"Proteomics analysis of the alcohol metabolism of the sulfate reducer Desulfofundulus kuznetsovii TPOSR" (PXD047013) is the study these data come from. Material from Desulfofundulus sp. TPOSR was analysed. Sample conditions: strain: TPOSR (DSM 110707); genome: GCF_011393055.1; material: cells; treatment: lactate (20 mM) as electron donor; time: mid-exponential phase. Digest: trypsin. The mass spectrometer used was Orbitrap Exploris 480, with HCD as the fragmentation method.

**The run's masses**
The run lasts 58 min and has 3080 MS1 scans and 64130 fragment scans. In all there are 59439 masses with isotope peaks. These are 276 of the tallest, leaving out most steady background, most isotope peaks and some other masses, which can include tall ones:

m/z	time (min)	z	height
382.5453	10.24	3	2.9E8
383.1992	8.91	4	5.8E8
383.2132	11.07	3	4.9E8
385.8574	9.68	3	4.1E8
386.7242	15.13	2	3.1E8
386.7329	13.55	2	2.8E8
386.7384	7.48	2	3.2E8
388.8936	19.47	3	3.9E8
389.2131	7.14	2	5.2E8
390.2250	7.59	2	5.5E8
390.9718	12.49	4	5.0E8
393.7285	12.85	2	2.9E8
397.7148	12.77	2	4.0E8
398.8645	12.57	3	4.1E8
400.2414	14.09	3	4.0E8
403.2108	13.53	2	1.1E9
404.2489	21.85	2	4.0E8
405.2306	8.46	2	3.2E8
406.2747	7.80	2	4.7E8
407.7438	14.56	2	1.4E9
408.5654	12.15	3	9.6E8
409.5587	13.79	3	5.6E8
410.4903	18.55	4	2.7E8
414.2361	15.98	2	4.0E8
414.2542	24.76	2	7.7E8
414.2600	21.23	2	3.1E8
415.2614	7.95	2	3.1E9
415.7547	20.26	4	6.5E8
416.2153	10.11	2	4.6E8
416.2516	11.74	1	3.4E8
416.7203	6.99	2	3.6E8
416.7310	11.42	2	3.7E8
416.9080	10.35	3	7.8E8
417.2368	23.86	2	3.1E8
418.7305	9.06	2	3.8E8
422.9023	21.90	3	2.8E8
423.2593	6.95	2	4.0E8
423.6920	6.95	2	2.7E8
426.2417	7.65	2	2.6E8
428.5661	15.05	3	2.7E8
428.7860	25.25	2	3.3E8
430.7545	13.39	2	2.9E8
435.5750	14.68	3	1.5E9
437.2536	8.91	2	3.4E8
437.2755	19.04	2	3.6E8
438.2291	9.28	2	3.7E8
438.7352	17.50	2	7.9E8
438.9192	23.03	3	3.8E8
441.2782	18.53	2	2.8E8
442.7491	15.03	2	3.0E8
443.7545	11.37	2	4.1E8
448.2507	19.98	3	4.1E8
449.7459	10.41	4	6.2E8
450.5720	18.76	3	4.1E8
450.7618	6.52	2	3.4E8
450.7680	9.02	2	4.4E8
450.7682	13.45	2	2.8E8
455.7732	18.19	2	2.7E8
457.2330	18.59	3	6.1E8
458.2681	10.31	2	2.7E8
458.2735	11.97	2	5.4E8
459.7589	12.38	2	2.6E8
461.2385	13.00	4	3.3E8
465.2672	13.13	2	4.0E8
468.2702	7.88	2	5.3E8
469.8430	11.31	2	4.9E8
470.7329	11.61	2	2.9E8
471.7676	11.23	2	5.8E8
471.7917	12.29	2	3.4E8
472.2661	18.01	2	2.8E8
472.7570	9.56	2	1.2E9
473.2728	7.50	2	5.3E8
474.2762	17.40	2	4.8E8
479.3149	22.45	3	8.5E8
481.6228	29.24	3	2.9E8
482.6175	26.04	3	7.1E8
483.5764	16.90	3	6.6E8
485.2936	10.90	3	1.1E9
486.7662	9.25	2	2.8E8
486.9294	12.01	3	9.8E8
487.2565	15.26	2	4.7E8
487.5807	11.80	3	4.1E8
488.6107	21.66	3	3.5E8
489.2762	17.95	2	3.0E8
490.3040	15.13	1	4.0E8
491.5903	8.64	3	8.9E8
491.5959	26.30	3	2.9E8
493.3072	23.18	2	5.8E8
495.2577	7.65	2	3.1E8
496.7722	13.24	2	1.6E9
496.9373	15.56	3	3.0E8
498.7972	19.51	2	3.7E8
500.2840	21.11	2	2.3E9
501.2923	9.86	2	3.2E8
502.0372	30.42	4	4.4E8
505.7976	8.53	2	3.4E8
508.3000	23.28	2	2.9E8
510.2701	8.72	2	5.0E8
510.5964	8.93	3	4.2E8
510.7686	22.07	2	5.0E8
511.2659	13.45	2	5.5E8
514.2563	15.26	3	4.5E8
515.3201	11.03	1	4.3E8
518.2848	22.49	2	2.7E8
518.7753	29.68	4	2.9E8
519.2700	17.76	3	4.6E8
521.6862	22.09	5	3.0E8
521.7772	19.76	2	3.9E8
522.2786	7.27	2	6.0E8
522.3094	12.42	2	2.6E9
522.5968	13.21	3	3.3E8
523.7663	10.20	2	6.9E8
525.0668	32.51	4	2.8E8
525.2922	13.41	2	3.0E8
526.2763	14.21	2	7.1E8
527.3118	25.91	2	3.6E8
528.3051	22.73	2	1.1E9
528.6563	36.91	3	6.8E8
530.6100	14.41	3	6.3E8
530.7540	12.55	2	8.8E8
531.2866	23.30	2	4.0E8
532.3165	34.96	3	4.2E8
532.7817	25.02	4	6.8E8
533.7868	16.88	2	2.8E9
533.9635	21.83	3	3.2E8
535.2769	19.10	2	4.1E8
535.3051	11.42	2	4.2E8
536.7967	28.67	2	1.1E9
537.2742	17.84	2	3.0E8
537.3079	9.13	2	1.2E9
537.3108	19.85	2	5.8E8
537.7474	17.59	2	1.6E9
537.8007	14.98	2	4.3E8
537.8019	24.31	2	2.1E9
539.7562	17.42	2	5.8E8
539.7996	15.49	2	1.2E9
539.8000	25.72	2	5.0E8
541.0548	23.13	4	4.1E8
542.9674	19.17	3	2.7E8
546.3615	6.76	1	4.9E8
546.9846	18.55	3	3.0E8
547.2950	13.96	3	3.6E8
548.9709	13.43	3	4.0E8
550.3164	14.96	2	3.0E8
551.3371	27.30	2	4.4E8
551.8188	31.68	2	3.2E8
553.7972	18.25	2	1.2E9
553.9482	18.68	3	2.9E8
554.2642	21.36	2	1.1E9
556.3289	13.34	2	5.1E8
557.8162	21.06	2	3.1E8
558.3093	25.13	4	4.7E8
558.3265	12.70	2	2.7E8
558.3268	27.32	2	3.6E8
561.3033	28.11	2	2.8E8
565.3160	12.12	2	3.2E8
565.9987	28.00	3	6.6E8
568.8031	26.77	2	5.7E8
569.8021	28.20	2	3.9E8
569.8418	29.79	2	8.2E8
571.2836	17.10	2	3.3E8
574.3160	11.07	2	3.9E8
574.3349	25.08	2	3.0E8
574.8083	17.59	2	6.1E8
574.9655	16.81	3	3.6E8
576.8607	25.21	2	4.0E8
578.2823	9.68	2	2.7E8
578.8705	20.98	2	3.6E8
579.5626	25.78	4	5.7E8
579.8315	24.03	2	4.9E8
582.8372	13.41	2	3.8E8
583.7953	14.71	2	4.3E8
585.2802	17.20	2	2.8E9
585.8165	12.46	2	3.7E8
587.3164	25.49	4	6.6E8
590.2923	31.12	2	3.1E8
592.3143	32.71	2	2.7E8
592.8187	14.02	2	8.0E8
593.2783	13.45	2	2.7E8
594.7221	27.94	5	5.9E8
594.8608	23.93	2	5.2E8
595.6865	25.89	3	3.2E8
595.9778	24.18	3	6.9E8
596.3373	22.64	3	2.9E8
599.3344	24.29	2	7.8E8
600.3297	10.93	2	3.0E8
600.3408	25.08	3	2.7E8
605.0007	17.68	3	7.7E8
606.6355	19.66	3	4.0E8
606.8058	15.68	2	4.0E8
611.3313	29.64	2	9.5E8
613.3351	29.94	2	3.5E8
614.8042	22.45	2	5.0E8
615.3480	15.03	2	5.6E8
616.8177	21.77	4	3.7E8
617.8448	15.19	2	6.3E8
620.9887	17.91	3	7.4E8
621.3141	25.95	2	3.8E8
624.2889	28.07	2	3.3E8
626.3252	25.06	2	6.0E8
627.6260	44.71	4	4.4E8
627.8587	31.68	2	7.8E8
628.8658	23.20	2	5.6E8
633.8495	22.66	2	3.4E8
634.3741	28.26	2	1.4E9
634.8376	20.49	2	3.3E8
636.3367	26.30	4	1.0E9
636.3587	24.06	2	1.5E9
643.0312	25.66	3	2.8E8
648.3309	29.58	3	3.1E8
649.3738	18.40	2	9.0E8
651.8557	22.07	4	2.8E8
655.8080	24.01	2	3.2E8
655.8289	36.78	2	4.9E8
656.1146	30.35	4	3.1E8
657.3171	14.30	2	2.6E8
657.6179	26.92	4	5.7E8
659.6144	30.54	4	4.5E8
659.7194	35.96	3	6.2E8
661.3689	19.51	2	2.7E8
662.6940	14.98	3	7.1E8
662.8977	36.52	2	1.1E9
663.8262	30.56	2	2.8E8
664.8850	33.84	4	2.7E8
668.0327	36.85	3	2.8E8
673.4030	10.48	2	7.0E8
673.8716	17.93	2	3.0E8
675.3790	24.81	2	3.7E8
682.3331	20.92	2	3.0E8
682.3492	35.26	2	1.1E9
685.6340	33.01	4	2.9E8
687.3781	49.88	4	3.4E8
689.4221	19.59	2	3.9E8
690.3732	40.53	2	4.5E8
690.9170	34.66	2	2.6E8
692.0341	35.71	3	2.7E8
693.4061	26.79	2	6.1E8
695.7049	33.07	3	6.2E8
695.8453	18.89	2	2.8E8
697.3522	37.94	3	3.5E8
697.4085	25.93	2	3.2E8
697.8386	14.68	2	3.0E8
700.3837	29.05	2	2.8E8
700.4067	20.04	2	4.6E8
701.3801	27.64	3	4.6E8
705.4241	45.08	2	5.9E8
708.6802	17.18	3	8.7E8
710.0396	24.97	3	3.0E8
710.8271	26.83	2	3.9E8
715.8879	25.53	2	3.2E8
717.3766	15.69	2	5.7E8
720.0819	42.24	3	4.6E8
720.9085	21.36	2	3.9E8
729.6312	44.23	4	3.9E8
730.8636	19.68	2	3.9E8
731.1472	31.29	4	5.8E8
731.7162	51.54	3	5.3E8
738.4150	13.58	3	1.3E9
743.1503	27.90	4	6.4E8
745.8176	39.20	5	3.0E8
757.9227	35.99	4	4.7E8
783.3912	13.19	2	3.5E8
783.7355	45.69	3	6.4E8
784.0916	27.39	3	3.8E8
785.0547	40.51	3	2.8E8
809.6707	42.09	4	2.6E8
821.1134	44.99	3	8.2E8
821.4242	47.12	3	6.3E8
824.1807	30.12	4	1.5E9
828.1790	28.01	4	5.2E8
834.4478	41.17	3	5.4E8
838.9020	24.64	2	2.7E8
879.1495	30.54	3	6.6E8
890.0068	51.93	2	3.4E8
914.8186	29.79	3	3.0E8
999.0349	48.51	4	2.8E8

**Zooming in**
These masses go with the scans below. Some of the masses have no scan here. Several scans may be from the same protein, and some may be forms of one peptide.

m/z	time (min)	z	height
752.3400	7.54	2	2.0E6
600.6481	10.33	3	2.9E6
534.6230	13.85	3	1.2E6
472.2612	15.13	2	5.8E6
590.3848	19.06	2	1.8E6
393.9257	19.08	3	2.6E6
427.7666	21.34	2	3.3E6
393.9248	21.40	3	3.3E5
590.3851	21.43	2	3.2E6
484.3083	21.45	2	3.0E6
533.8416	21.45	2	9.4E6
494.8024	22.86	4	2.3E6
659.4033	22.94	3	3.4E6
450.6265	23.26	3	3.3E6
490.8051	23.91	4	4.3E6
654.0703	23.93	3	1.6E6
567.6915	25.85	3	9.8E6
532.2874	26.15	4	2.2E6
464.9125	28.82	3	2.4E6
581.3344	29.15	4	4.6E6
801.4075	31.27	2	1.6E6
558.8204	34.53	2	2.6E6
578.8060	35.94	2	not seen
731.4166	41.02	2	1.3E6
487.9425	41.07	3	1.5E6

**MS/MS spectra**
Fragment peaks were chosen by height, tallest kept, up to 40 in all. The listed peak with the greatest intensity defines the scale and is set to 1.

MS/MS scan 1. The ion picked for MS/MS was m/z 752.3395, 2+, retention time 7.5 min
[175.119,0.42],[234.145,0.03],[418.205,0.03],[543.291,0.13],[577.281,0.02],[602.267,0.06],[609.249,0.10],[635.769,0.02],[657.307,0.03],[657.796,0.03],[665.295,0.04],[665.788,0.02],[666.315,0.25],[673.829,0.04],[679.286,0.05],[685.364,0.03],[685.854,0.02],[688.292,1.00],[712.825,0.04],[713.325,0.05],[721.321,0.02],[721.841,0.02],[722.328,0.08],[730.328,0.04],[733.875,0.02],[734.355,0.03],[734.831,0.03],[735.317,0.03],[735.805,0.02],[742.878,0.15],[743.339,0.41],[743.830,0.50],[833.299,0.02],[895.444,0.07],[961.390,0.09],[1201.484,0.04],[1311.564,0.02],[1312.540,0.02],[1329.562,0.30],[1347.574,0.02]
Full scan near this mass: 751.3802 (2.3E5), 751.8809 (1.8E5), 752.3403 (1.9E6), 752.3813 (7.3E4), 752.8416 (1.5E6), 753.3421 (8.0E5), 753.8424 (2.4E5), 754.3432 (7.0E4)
Interpretation: unassigned

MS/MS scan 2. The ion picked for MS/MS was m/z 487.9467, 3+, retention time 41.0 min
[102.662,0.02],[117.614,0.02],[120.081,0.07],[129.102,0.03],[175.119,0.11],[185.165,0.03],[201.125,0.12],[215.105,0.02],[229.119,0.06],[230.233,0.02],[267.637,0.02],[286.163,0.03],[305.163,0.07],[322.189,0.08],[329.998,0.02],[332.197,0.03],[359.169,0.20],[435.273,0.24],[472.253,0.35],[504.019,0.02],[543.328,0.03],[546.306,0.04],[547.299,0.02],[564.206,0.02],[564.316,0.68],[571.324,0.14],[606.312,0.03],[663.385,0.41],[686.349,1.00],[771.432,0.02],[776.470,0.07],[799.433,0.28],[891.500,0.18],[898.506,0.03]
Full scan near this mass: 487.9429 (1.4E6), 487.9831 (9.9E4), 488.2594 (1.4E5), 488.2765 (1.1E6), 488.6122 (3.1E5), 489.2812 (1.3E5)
Interpretation: RSDIVDIVEIFR
Confidence: probable, 90%
Close rivals: nothing close
Peak assignments: 120.081 immonium F, 175.119 y(1), 201.125 int(DI-CO), 215.105 int(VD), 229.119 int(DI), 286.163 b(5)++, 305.163 y(2)-NH3, 322.189 y(2), 332.197 y(5)++, 359.169 b(3), 435.273 y(3), 472.253 b(4), 543.328 y(9)-H2O++, 546.306 y(4)-H2O, 564.316 y(4), 571.324 b(5), 663.385 y(5), 686.349 b(6), 776.470 y(6), 799.433 b(7), 891.500 y(7), 898.506 b(8)

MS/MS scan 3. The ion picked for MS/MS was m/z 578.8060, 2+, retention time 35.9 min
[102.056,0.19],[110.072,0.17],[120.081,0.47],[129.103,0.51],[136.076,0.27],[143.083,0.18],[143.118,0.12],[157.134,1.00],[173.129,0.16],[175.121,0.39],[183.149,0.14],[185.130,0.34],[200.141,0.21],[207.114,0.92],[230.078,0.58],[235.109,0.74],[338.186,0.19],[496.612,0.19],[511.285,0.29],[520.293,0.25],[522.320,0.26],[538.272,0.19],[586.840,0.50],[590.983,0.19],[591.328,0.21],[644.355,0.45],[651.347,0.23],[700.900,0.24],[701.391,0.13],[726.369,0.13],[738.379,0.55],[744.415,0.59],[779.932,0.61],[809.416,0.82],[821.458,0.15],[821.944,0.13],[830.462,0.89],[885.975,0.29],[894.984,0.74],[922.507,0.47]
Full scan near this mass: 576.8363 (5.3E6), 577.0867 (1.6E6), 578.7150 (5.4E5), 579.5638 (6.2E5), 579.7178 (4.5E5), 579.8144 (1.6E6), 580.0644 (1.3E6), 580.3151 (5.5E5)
Interpretation: SFLASLAEYR
Confidence: confident, 99%
Close rivals: nothing close
Peak assignments: 102.056 immonium E, 120.081 immonium F, 136.076 immonium Y, 175.121 y(1), 207.114 a(2), 235.109 b(2), 338.186 y(2), 538.272 y(4), 651.347 y(5), 738.379 y(6), 809.416 y(7), 922.507 y(8)

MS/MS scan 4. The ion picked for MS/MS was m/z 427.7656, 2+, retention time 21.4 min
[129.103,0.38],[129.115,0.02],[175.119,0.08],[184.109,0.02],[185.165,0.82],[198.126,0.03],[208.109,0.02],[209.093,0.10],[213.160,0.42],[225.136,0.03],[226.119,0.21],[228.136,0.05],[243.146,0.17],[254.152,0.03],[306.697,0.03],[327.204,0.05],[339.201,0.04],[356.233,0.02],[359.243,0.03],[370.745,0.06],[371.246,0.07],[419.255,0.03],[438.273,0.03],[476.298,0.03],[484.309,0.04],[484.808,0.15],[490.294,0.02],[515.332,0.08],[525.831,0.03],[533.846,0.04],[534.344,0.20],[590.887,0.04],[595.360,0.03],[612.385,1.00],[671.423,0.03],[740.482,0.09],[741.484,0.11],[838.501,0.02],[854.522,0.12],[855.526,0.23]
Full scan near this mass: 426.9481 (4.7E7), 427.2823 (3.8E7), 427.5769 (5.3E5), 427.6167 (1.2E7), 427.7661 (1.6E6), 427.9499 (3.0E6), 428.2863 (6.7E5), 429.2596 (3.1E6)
Interpretation: NKPGVLAR
Confidence: confident, 99%
Close rivals: nothing close
Peak assignments: 129.115 immonium R, 175.119 y(1), 225.136 b(2)-H2O, 226.119 b(2)-NH3, 243.146 b(2), 254.152 int(PGV), 306.697 y(6)++, 359.243 y(3), 370.745 y(7)++, 419.255 precursor-NH3++, 438.273 int(PGVLA), 515.332 y(5), 595.360 y(6)-NH3, 612.385 y(6), 740.482 y(7), 854.522 precursor

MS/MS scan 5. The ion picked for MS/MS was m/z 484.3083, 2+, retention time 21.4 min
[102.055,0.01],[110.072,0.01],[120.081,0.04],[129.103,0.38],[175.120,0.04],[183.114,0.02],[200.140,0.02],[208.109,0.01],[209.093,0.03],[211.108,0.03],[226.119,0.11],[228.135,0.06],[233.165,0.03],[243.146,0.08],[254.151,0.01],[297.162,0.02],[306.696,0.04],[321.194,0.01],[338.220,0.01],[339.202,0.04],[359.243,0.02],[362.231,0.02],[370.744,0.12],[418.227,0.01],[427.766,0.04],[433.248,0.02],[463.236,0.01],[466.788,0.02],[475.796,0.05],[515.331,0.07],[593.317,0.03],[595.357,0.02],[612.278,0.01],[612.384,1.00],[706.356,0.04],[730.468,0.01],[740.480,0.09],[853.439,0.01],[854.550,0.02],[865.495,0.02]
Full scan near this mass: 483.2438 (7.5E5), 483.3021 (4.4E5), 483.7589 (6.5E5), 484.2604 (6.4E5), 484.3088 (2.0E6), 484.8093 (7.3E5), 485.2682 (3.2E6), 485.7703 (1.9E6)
Compared with scan 4, the neutral mass is about 113.09 Da heavier. Recurring here: scan 4's y(1), y(3), y(5), y(6), y(6)++, y(7) and y(7)++.
Interpretation: LNKPGVLAR
Confidence: confident, 99%
Close rivals: nothing close
Peak assignments: 175.120 y(1), 200.140 a(2), 211.108 b(2)-NH3, 228.135 b(2), 243.146 int(NK), 254.151 int(PGV), 306.696 y(6)++, 338.220 b(3)-H2O, 339.202 b(3)-NH3, 359.243 y(3), 362.231 y(7)-NH3++, 370.744 y(7)++, 427.766 y(8)++, 475.796 precursor-NH3++, 515.331 y(5), 595.357 y(6)-NH3, 612.384 y(6), 740.480 y(7)

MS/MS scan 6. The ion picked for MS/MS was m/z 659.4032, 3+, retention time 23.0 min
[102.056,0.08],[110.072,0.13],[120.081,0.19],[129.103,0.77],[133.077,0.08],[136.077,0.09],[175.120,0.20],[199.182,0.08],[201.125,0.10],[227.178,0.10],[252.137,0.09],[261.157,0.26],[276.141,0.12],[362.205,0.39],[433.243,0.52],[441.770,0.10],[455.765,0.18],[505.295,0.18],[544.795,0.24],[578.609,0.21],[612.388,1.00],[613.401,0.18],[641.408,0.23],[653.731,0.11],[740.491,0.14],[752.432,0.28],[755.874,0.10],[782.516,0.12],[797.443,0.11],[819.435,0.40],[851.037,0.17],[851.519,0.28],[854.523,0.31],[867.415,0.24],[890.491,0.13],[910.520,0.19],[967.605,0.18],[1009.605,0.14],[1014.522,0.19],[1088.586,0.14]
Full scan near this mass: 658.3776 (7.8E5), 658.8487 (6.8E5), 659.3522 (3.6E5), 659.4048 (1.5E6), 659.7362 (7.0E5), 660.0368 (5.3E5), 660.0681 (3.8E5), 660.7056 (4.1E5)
Against scan 5, the neutral mass is about 1008.59 Da heavier. Shared peaks include scan 5's y(1), y(6) and y(7).
Interpretation: M[Oxidation]KHTLAVLVLNKPGVLAR
Confidence: confident, 99%
Close rivals: nothing close
Peak assignments: 110.072 immonium H, 175.120 y(1), 276.141 b(2), 455.765 b(8)++, 505.295 b(9)++, 612.388 y(6), 653.731 precursor-NH3+++, 740.491 y(7), 782.516 y(15)++, 797.443 b(7), 851.037 y(16)++, 854.523 y(8), 910.520 b(8), 967.605 y(9), 1009.605 b(9)

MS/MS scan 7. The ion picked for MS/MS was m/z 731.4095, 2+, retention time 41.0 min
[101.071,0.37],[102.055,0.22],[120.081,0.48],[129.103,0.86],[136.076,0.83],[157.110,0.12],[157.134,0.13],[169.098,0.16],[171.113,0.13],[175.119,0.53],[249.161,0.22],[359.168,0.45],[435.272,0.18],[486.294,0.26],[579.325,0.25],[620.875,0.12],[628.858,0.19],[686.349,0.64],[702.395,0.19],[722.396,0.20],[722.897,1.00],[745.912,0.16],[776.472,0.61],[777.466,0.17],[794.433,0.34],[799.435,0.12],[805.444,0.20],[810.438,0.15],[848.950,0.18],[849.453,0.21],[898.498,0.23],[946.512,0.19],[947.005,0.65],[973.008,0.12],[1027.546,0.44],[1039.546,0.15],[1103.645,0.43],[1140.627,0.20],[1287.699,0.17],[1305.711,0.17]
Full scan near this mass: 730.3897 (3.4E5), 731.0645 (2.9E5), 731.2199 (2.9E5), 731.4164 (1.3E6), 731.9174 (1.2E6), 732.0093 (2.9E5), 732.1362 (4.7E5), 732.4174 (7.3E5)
The same neutral mass as scan 2, at another charge and at about the same time. Shared peaks include scan 2's b(3), b(6), b(7), b(8), y(1), y(3) and y(6).
Interpretation: RSDIVDIVEIFR
Confidence: confident, 99%
Close rivals: nothing close
Peak assignments: 102.055 immonium E, 120.081 immonium F, 157.110 y(1)-H2O, 175.119 y(1), 359.168 b(3), 435.272 y(3), 686.349 b(6), 722.396 precursor-H2O++, 722.897 precursor-NH3++, 776.472 y(6), 799.435 b(7), 898.498 b(8), 1027.546 b(9), 1103.645 y(9), 1140.627 b(10), 1287.699 b(11), 1305.711 y(11)

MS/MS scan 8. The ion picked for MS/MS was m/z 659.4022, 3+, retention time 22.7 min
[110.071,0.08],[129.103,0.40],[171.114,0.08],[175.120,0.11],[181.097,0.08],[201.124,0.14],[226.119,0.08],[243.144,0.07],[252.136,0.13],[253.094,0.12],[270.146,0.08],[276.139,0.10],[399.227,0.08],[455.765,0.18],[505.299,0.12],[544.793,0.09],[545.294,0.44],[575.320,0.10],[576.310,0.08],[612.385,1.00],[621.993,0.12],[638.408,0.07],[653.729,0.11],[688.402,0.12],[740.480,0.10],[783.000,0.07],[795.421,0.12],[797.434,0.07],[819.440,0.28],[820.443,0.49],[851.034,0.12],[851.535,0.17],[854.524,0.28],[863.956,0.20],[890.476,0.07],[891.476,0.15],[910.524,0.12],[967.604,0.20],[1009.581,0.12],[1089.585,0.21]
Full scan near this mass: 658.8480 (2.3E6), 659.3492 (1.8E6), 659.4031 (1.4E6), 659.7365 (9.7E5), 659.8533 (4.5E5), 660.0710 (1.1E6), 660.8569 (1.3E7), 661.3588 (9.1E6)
Same precursor as scan 6 and at about the same time. The peaks in common include scan 6's b(8)++, b(9)++, y(1), y(6), y(7), y(8), y(9) and y(16)++.
Interpretation: M[Oxidation]KHTLAVLVLNKPGVLAR
Confidence: probable, 90%
Close rivals: nothing close
Peak assignments: 110.071 immonium H, 171.114 int(AV), 175.120 y(1), 276.139 b(2), 399.227 b(7)++, 455.765 b(8)++, 505.299 b(9)++, 612.385 y(6), 653.729 precursor-NH3+++, 740.480 y(7), 797.434 b(7), 851.034 y(16)++, 851.535 y(16)++ isotope, 854.524 y(8), 910.524 b(8), 967.604 y(9), 1009.581 b(9)

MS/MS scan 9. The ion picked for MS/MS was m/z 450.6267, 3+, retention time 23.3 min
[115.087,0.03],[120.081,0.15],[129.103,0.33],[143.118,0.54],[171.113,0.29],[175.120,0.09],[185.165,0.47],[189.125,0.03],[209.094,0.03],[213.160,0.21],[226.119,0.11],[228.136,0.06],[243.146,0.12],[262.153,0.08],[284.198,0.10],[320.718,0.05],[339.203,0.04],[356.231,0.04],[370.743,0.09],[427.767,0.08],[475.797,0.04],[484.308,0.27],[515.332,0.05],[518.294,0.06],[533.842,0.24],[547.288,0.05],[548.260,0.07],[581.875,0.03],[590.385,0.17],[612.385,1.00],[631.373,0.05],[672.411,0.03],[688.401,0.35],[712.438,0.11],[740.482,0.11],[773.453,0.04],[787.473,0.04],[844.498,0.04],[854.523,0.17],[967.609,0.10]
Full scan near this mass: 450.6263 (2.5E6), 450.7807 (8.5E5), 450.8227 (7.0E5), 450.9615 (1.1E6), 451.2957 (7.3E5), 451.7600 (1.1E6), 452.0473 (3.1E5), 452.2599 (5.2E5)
Compared with scan 5, this peptide measures about 382.26 Da heavier. Recurring here: that scan's y(1), y(5), y(6), y(7), y(7)++ and y(8)++.
Interpretation: AVLVLNKPGVLAR
Confidence: confident, 99%
Close rivals: nothing close
Peak assignments: 143.118 a(2), 171.113 b(2), 175.120 y(1), 185.165 int(VL-CO), 213.160 int(VL), 228.136 int(LN), 243.146 int(NK), 284.198 b(3), 356.231 y(10)+++, 370.743 y(7)++, 427.767 y(8)++, 475.797 y(9)-NH3++, 484.308 y(9)++, 515.332 y(5), 533.842 y(10)++, 581.875 y(11)-NH3++, 590.385 y(11)++, 612.385 y(6), 740.482 y(7), 854.523 y(8), 967.609 y(9)

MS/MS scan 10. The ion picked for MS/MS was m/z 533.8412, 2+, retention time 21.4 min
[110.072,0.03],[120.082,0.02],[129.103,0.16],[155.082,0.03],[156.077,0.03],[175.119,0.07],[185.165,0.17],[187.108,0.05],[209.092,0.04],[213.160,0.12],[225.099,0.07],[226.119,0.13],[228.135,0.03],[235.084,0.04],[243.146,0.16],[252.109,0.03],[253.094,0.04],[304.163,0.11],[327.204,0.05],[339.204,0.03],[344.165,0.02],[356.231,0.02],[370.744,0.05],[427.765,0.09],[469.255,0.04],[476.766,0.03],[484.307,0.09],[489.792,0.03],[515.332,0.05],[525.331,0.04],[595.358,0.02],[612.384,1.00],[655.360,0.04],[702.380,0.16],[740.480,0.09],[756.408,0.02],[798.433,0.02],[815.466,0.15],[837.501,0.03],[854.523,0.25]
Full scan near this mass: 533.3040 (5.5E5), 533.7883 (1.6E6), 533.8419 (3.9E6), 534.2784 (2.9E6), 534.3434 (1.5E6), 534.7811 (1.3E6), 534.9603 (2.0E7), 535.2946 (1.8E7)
Relative to scan 5, this peptide measures about 99.07 Da heavier. The two peak together, so the shorter may have broken off the longer in the ion source. The peaks in common include scan 5's y(1), y(5), y(6), y(7), y(7)++ and y(8)++. Shifted by that mass: scan 5's b(2) to 327.204 (b(3) here).
Interpretation: VLNKPGVLAR
Confidence: confident, 99%
Close rivals: nothing close
Peak assignments: 155.082 int(PG), 175.119 y(1), 185.165 a(2), 213.160 b(2), 228.135 int(LN), 243.146 int(NK), 327.204 b(3), 356.231 int(LNK), 370.744 y(7)++, 427.765 y(8)++, 484.307 y(9)++, 515.332 y(5), 525.331 precursor-NH3++, 595.358 y(6)-NH3, 612.384 y(6), 740.480 y(7), 837.501 y(8)-NH3, 854.523 y(8)

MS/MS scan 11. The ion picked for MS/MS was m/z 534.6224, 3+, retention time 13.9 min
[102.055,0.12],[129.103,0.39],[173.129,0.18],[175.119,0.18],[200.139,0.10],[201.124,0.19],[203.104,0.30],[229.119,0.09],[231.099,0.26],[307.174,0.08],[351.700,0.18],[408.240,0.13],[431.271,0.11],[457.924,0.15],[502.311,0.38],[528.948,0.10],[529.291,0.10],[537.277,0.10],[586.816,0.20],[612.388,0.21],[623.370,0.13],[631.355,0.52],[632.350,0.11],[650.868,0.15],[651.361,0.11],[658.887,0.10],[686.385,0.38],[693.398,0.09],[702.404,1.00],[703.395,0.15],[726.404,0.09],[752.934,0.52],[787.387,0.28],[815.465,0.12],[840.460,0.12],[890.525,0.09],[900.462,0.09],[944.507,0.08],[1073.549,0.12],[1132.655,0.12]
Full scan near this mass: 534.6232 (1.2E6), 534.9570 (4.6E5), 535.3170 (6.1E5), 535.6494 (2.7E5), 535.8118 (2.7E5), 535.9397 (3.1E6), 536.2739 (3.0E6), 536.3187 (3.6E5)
Interpretation: unidentified

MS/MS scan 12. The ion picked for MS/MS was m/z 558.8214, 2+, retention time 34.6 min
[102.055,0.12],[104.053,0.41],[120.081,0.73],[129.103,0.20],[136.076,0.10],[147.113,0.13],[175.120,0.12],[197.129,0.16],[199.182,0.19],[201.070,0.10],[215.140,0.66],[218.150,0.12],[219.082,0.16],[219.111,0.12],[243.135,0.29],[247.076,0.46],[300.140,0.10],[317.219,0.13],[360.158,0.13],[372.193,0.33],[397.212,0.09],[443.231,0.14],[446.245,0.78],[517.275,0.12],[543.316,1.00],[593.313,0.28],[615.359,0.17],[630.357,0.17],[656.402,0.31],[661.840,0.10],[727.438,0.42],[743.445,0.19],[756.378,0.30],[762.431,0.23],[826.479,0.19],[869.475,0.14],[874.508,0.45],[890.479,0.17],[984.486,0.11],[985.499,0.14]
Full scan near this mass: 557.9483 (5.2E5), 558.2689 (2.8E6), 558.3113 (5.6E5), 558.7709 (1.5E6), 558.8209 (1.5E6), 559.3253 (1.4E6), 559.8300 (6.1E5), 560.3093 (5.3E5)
Interpretation: ELFALPEGIK
Confidence: confident, 99%
Close rivals: nothing close
Peak assignments: 102.055 a(1), 120.081 immonium F, 129.103 y(1)-H2O, 147.113 y(1), 215.140 a(2), 243.135 b(2), 317.219 y(3), 372.193 b(3)-H2O, 397.212 int(LPEG), 443.231 b(4)-H2O, 543.316 y(5), 656.402 y(6), 727.438 y(7), 874.508 y(8)
Looks chimeric with: MDIYFPMAK, charge 2, m/z 558.27; its peaks: 218.150 y(2), 247.076 b(2), 360.158 b(3), 446.245 y(4), 593.313 y(5), 756.378 y(6), 984.486 y(8)

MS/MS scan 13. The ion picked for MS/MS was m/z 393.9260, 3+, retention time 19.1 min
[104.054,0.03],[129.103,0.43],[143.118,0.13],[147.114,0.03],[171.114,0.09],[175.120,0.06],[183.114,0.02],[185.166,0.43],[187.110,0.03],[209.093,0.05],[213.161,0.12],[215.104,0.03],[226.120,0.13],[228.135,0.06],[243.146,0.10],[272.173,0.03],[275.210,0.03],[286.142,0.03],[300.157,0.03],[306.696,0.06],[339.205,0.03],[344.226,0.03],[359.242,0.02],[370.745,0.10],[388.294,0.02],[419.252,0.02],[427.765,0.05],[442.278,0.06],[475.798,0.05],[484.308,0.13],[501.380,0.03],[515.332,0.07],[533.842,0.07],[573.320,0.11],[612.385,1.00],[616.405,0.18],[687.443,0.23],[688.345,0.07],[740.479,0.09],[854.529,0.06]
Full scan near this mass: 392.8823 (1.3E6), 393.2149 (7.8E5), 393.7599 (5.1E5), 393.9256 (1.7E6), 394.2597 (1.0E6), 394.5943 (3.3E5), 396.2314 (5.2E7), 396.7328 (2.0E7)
Against scan 10, this peptide measures about 113.09 Da heavier. Recurring here: that scan's y(1), y(5), y(6), y(7), y(7)++, y(8), y(8)++ and y(9)++.
Interpretation: LVLNKPGVLAR
Confidence: confident, 99%
Close rivals: nothing close
Peak assignments: 175.120 y(1), 185.166 a(2), 213.161 b(2), 228.135 int(LN), 243.146 int(NK), 306.696 y(6)++, 359.242 y(3), 370.745 y(7)++, 419.252 y(8)-NH3++, 427.765 y(8)++, 475.798 y(9)-NH3++, 484.308 y(9)++, 515.332 y(5), 533.842 y(10)++, 612.385 y(6), 740.479 y(7), 854.529 y(8)

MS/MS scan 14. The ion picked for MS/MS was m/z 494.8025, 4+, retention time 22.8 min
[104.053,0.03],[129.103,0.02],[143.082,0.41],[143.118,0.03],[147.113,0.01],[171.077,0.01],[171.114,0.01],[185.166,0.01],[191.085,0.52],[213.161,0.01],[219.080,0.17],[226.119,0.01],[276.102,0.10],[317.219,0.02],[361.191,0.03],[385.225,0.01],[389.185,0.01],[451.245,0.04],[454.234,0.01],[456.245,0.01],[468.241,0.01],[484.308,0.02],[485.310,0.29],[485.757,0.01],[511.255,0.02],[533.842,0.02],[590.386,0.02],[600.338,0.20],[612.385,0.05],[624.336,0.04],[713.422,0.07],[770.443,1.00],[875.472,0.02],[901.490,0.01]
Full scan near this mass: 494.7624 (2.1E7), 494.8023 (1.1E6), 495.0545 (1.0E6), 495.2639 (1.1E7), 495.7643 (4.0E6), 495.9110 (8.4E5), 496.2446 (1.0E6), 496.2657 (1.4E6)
Relative to scan 9, the neutral mass is about 626.32 Da heavier. Shared peaks include scan 9's y(6), y(9)++, y(10)++ and y(11)++.
Interpretation: M[Oxidation]KHTLAVLVLNKPGVLAR
Confidence: possible, 60%
Close rivals: nothing close
Peak assignments: 104.053 immonium M, 484.308 y(9)++, 533.842 y(10)++, 590.386 y(11)++, 612.385 y(6)

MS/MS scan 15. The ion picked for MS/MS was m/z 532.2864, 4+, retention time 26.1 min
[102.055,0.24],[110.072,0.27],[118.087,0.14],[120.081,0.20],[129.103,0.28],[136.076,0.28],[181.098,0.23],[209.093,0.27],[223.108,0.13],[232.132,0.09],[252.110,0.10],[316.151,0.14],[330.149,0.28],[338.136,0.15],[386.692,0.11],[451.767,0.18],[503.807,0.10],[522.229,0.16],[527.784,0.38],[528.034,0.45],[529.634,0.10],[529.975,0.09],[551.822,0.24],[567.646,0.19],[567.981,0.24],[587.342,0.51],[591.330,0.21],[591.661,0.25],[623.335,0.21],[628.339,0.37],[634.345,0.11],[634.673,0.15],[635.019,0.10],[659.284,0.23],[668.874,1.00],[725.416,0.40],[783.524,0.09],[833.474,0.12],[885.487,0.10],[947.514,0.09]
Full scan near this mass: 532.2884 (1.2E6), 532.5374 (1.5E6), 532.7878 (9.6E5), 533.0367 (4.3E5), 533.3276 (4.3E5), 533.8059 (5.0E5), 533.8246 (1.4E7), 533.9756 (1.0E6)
Interpretation: QPEAGGHLYASLPTYRLPR
Confidence: confident, 99%
Close rivals: nothing close
Peak assignments: 102.055 immonium E, 110.072 immonium H, 136.076 immonium Y, 209.093 b(2)-NH3, 252.110 int(GGH), 330.149 b(7)-H2O++, 338.136 b(3)-NH3, 386.692 b(8)-H2O++, 451.767 y(7)++, 522.229 b(6)-H2O, 527.784 precursor-H2O++++, 528.034 precursor-NH3++++, 529.634 y(13)+++, 551.822 y(9)++, 567.646 y(15)+++, 567.981 y(15)+++ isotope, 587.342 y(10)++, 591.330 y(16)+++, 591.661 y(16)+++ isotope, 634.345 y(17)+++, 634.673 y(17)+++ isotope, 659.284 b(7)-H2O, 668.874 y(11)++, 725.416 y(12)++, 885.487 y(7)-NH3

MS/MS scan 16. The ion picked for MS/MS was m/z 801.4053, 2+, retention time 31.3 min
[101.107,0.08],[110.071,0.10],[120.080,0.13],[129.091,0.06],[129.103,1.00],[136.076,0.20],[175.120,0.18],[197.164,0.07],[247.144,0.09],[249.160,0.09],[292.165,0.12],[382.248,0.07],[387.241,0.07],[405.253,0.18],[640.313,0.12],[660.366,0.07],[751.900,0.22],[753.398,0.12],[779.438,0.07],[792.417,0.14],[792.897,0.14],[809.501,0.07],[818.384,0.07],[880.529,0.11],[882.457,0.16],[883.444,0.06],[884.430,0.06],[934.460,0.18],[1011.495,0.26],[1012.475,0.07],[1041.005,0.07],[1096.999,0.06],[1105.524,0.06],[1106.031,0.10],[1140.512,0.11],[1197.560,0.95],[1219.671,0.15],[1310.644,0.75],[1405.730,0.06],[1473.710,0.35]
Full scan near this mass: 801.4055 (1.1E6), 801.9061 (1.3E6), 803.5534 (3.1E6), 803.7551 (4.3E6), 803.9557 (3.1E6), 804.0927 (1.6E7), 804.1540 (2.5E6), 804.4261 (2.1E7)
Interpretation: KYIGEEEINFFGR
Confidence: confident, 99%
Close rivals: nothing close
Peak assignments: 101.107 a(1), 120.080 immonium F, 136.076 immonium Y, 175.120 y(1), 292.165 b(2), 387.241 b(3)-H2O, 405.253 b(3), 640.313 y(5), 753.398 y(6), 792.897 precursor-NH3++, 882.457 y(7), 1011.495 y(8), 1197.560 y(10), 1310.644 y(11), 1473.710 y(12)

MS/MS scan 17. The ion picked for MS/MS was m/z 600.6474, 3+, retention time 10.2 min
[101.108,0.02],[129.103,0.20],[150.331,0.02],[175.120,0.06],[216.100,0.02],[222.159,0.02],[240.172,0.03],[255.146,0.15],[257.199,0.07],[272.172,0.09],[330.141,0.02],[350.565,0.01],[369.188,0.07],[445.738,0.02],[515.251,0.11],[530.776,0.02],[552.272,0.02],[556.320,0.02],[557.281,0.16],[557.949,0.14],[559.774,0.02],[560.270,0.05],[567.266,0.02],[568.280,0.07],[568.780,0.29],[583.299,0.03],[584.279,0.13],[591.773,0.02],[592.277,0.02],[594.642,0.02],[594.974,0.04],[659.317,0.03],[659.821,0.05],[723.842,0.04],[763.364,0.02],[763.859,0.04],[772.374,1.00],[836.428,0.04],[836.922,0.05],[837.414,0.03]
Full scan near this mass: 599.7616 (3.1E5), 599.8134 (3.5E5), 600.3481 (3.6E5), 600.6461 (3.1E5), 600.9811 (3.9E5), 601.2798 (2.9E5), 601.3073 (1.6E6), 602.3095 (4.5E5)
Interpretation: KKPEQEEALREASER
Confidence: probable, 90%
Close rivals: nothing close
Peak assignments: 101.108 a(1), 129.103 b(2)++, 175.120 y(1), 240.172 b(2)-NH3, 257.199 b(2), 515.251 y(13)+++, 530.776 y(9)++, 557.949 y(14)+++, 594.642 precursor-H2O+++, 594.974 precursor-NH3+++, 659.317 y(11)++, 659.821 y(11)++ isotope, 723.842 y(12)++, 763.364 y(13)-H2O++, 763.859 y(13)-NH3++, 772.374 y(13)++, 836.428 y(14)++, 836.922 y(14)++ isotope

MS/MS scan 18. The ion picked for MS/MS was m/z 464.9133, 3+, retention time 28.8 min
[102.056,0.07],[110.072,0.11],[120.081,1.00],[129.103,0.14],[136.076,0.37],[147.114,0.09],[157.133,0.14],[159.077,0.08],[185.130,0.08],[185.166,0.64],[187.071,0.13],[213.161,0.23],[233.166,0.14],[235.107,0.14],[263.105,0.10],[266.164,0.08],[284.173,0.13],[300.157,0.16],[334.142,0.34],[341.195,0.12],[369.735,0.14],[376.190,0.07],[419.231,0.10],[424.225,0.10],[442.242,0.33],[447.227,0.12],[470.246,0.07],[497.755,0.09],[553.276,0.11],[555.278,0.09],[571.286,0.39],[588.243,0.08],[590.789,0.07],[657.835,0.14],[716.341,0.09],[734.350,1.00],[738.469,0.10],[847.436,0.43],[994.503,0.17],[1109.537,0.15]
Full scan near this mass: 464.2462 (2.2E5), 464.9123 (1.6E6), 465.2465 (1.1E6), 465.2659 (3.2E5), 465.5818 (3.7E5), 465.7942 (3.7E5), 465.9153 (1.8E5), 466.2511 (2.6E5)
Interpretation: VLADFLYETGHK
Confidence: confident, 99%
Close rivals: nothing close
Peak assignments: 102.056 immonium E, 110.072 immonium H, 120.081 immonium F, 129.103 y(1)-H2O, 136.076 immonium Y, 147.114 y(1), 157.133 int(LA-CO), 159.077 int(TG), 185.130 int(LA), 185.166 a(2), 187.071 int(AD), 213.161 b(2), 235.107 int(DF-CO), 263.105 int(DF), 266.164 y(2)-H2O, 284.173 y(2), 300.157 int(LAD), 334.142 int(ADF), 341.195 y(3), 376.190 int(DFL), 424.225 y(7)++, 442.242 y(4), 447.227 int(LADF), 497.755 y(8)++, 553.276 y(5)-H2O, 571.286 y(5), 590.789 y(10)++, 716.341 y(6)-H2O, 734.350 y(6), 847.436 y(7), 994.503 y(8)

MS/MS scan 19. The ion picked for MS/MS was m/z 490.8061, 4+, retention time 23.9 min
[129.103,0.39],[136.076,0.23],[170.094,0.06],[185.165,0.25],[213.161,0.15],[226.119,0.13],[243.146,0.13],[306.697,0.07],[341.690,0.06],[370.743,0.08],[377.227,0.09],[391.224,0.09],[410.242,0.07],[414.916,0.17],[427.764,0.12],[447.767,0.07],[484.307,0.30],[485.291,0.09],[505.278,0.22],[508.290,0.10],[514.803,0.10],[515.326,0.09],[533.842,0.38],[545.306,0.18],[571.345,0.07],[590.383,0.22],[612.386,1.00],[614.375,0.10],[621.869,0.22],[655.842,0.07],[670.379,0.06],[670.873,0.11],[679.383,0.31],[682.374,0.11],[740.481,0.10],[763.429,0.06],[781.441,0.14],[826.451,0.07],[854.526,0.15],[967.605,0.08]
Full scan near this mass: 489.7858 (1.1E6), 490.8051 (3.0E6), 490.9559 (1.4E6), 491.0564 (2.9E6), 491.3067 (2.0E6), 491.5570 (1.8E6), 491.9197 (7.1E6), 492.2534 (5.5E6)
Relative to scan 8, this peptide measures about 15.99 Da lighter. Shared peaks include scan 8's y(6), y(7), y(8) and y(9). Moved by the same mass, divided by the ion's charge: scan 8's b(7) to 781.441, b(7)++ to 391.224, b(8)++ to 447.767.
Interpretation: MKHTLAVLVLNKPGVLAR
Confidence: probable, 90%
Close rivals: nothing close
Peak assignments: 185.165 int(VL-CO), 213.161 int(VL), 243.146 int(NK), 306.697 y(6)++, 341.690 b(6)++, 370.743 y(7)++, 391.224 b(7)++, 427.764 y(8)++, 447.767 b(8)++, 484.307 y(9)++, 515.326 y(5), 533.842 y(10)++, 590.383 y(11)++, 612.386 y(6), 682.374 b(6), 740.481 y(7), 763.429 b(7)-H2O, 781.441 b(7), 854.526 y(8), 967.605 y(9)

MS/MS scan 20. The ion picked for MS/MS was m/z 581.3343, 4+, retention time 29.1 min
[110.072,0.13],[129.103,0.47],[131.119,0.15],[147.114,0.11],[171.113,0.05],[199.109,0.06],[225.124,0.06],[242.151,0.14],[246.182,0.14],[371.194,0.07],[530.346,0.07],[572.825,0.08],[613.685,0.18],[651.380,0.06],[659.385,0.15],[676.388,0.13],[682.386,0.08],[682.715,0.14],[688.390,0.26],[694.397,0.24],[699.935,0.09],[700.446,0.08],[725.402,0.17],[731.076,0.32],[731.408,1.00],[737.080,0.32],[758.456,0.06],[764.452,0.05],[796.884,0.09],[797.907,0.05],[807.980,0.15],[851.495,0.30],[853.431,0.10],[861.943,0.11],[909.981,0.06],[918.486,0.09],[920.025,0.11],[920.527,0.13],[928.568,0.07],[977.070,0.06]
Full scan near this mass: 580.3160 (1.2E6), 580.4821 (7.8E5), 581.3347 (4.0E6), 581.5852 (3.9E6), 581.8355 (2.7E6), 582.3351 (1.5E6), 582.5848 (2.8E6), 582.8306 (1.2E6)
Interpretation: unknown

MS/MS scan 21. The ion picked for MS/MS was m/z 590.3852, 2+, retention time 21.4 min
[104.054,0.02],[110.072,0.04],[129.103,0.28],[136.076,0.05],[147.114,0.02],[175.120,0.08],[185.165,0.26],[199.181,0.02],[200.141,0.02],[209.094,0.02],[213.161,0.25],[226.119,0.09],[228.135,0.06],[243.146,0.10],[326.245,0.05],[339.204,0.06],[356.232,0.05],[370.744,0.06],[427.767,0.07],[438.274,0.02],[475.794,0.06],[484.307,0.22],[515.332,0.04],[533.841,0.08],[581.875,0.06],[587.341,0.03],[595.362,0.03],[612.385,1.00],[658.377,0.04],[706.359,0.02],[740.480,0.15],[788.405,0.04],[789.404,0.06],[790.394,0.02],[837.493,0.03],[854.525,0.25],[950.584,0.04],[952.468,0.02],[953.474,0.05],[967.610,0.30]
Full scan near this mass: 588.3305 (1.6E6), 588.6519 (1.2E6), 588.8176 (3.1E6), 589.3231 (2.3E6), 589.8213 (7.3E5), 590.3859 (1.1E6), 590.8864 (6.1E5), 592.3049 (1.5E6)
Same neutral mass as scan 13, at another charge, but 2 min later. Recurring here: scan 13's y(5), y(6), y(7), y(7)++, y(8), y(8)++, y(9)++ and y(10)++.
Interpretation: LVLNKPGVLAR
Confidence: confident, 99%
Close rivals: nothing close
Peak assignments: 175.120 y(1), 185.165 a(2), 200.141 int(LN-CO), 213.161 b(2), 228.135 int(LN), 243.146 int(NK), 326.245 b(3), 356.232 int(LNK), 370.744 y(7)++, 427.767 y(8)++, 438.274 int(PGVLA), 475.794 y(9)-NH3++, 484.307 y(9)++, 515.332 y(5), 533.841 y(10)++, 581.875 precursor-NH3++, 595.362 y(6)-NH3, 612.385 y(6), 740.480 y(7), 837.493 y(8)-NH3, 854.525 y(8), 950.584 y(9)-NH3, 967.610 y(9)

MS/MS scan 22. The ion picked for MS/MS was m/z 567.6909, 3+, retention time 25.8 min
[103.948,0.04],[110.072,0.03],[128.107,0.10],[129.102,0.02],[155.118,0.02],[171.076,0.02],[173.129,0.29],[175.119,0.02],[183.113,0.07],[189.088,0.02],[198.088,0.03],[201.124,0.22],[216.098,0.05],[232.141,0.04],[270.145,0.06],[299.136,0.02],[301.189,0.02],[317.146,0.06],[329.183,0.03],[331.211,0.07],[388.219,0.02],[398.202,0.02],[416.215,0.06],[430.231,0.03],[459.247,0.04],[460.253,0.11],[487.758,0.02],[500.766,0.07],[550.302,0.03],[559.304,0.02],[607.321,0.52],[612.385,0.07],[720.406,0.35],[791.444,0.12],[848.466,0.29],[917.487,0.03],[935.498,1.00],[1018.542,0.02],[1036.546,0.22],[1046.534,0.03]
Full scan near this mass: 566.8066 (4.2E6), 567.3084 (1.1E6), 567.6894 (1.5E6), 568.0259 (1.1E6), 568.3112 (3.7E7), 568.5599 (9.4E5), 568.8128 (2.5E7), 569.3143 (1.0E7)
Interpretation: HTLAVLVLNKPGVLAR
Confidence: possible, 60%
Close rivals: nothing close
Peak assignments: 110.072 immonium H, 175.119 y(1), 612.385 y(6)

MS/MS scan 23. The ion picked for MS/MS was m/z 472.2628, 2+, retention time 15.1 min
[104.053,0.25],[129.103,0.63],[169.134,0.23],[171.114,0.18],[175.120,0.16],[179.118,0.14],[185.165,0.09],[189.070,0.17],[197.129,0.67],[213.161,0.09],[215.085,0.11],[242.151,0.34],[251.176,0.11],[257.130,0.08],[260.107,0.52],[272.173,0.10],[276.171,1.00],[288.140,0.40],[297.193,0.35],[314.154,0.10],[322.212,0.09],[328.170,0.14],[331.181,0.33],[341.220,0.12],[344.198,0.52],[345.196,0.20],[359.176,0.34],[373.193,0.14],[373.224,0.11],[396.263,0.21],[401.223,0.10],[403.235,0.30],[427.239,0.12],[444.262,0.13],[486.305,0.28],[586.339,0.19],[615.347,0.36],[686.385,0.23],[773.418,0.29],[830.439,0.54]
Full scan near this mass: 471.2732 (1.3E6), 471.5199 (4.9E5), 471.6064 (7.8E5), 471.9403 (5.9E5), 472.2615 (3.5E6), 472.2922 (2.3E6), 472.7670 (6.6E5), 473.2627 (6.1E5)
Interpretation: LGSAELTPR
Confidence: probable, 90%
Close rivals: nothing close
Peak assignments: 171.114 b(2), 175.120 y(1), 272.173 y(2), 373.224 y(3), 486.305 y(4), 615.347 y(5), 686.385 y(6), 773.418 y(7), 830.439 y(8)

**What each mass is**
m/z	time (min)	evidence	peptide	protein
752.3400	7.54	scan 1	not assigned	-
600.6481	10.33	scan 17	KKPEQEEALREASER	Transposase, IS605 OrfB family, central region (A0A1M6CPI9)
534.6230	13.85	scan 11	not assigned	-
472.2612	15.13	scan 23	LGSAELTPR	Chemotaxis protein MotB (A0A1M6K0Y9)
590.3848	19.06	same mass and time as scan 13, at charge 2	LVLNKPGVLAR	Acetolactate synthase small subunit (A0A1M6JL77)
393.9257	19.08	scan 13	LVLNKPGVLAR	Acetolactate synthase small subunit (A0A1M6JL77)
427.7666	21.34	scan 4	NKPGVLAR	Acetolactate synthase small subunit (A0A1M6JL77)
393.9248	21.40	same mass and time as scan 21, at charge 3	LVLNKPGVLAR	Acetolactate synthase small subunit (A0A1M6JL77)
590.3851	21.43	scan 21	LVLNKPGVLAR	Acetolactate synthase small subunit (A0A1M6JL77)
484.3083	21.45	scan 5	LNKPGVLAR	Acetolactate synthase small subunit (A0A1M6JL77)
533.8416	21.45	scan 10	VLNKPGVLAR	Acetolactate synthase small subunit (A0A1M6JL77)
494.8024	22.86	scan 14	M[Oxidation]KHTLAVLVLNKPGVLAR (uncertain)	Acetolactate synthase small subunit (A0A1M6JL77), if the peptide is right
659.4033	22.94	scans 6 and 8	M[Oxidation]KHTLAVLVLNKPGVLAR	Acetolactate synthase small subunit (A0A1M6JL77)
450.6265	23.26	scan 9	AVLVLNKPGVLAR	Acetolactate synthase small subunit (A0A1M6JL77)
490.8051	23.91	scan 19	MKHTLAVLVLNKPGVLAR	Acetolactate synthase small subunit (A0A1M6JL77)
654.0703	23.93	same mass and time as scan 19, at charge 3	MKHTLAVLVLNKPGVLAR	Acetolactate synthase small subunit (A0A1M6JL77)
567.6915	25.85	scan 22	HTLAVLVLNKPGVLAR (uncertain)	Acetolactate synthase small subunit (A0A1M6JL77), if the peptide is right
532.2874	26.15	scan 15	QPEAGGHLYASLPTYRLPR	NADPH-dependent glutamate synthase beta chain (A0A1M6B2G6)
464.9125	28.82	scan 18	VLADFLYETGHK	Transposase, IS605 OrfB family, central region (A0A1M6CPI9)
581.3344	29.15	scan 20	not assigned	-
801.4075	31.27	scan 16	KYIGEEEINFFGR	DUF8196 domain-containing protein (A0A1M6FYQ0)
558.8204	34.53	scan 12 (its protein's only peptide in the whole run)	ELFALPEGIK	histidine kinase (A0A1M6APA9) (rests on one peptide)
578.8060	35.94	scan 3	SFLASLAEYR	Transposase, IS605 OrfB family, central region (A0A1M6CPI9)
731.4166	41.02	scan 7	RSDIVDIVEIFR	Acetolactate synthase small subunit (A0A1M6JL77)
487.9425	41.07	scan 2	RSDIVDIVEIFR	Acetolactate synthase small subunit (A0A1M6JL77)

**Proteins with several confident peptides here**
- Scans 2, 4, 5, 6, 7, 8, 9, 10, 13, 19 and 21: 7 peptides of Acetolactate synthase small subunit (SAMN02745219_02641, A0A1M6JL77, Desulfofundulus thermosubterraneus). These scans cover residues 1-18 and 98-109 of its 167 residues. Scans 14 and 22 may belong here too.
- Scans 3, 17 and 18: 3 peptides of Transposase, IS605 OrfB family, central region (SAMN02745219_00708, A0A1M6CPI9, Desulfofundulus thermosubterraneus). These scans cover residues 22-36, 76-85 and 279-290 of its 464 residues.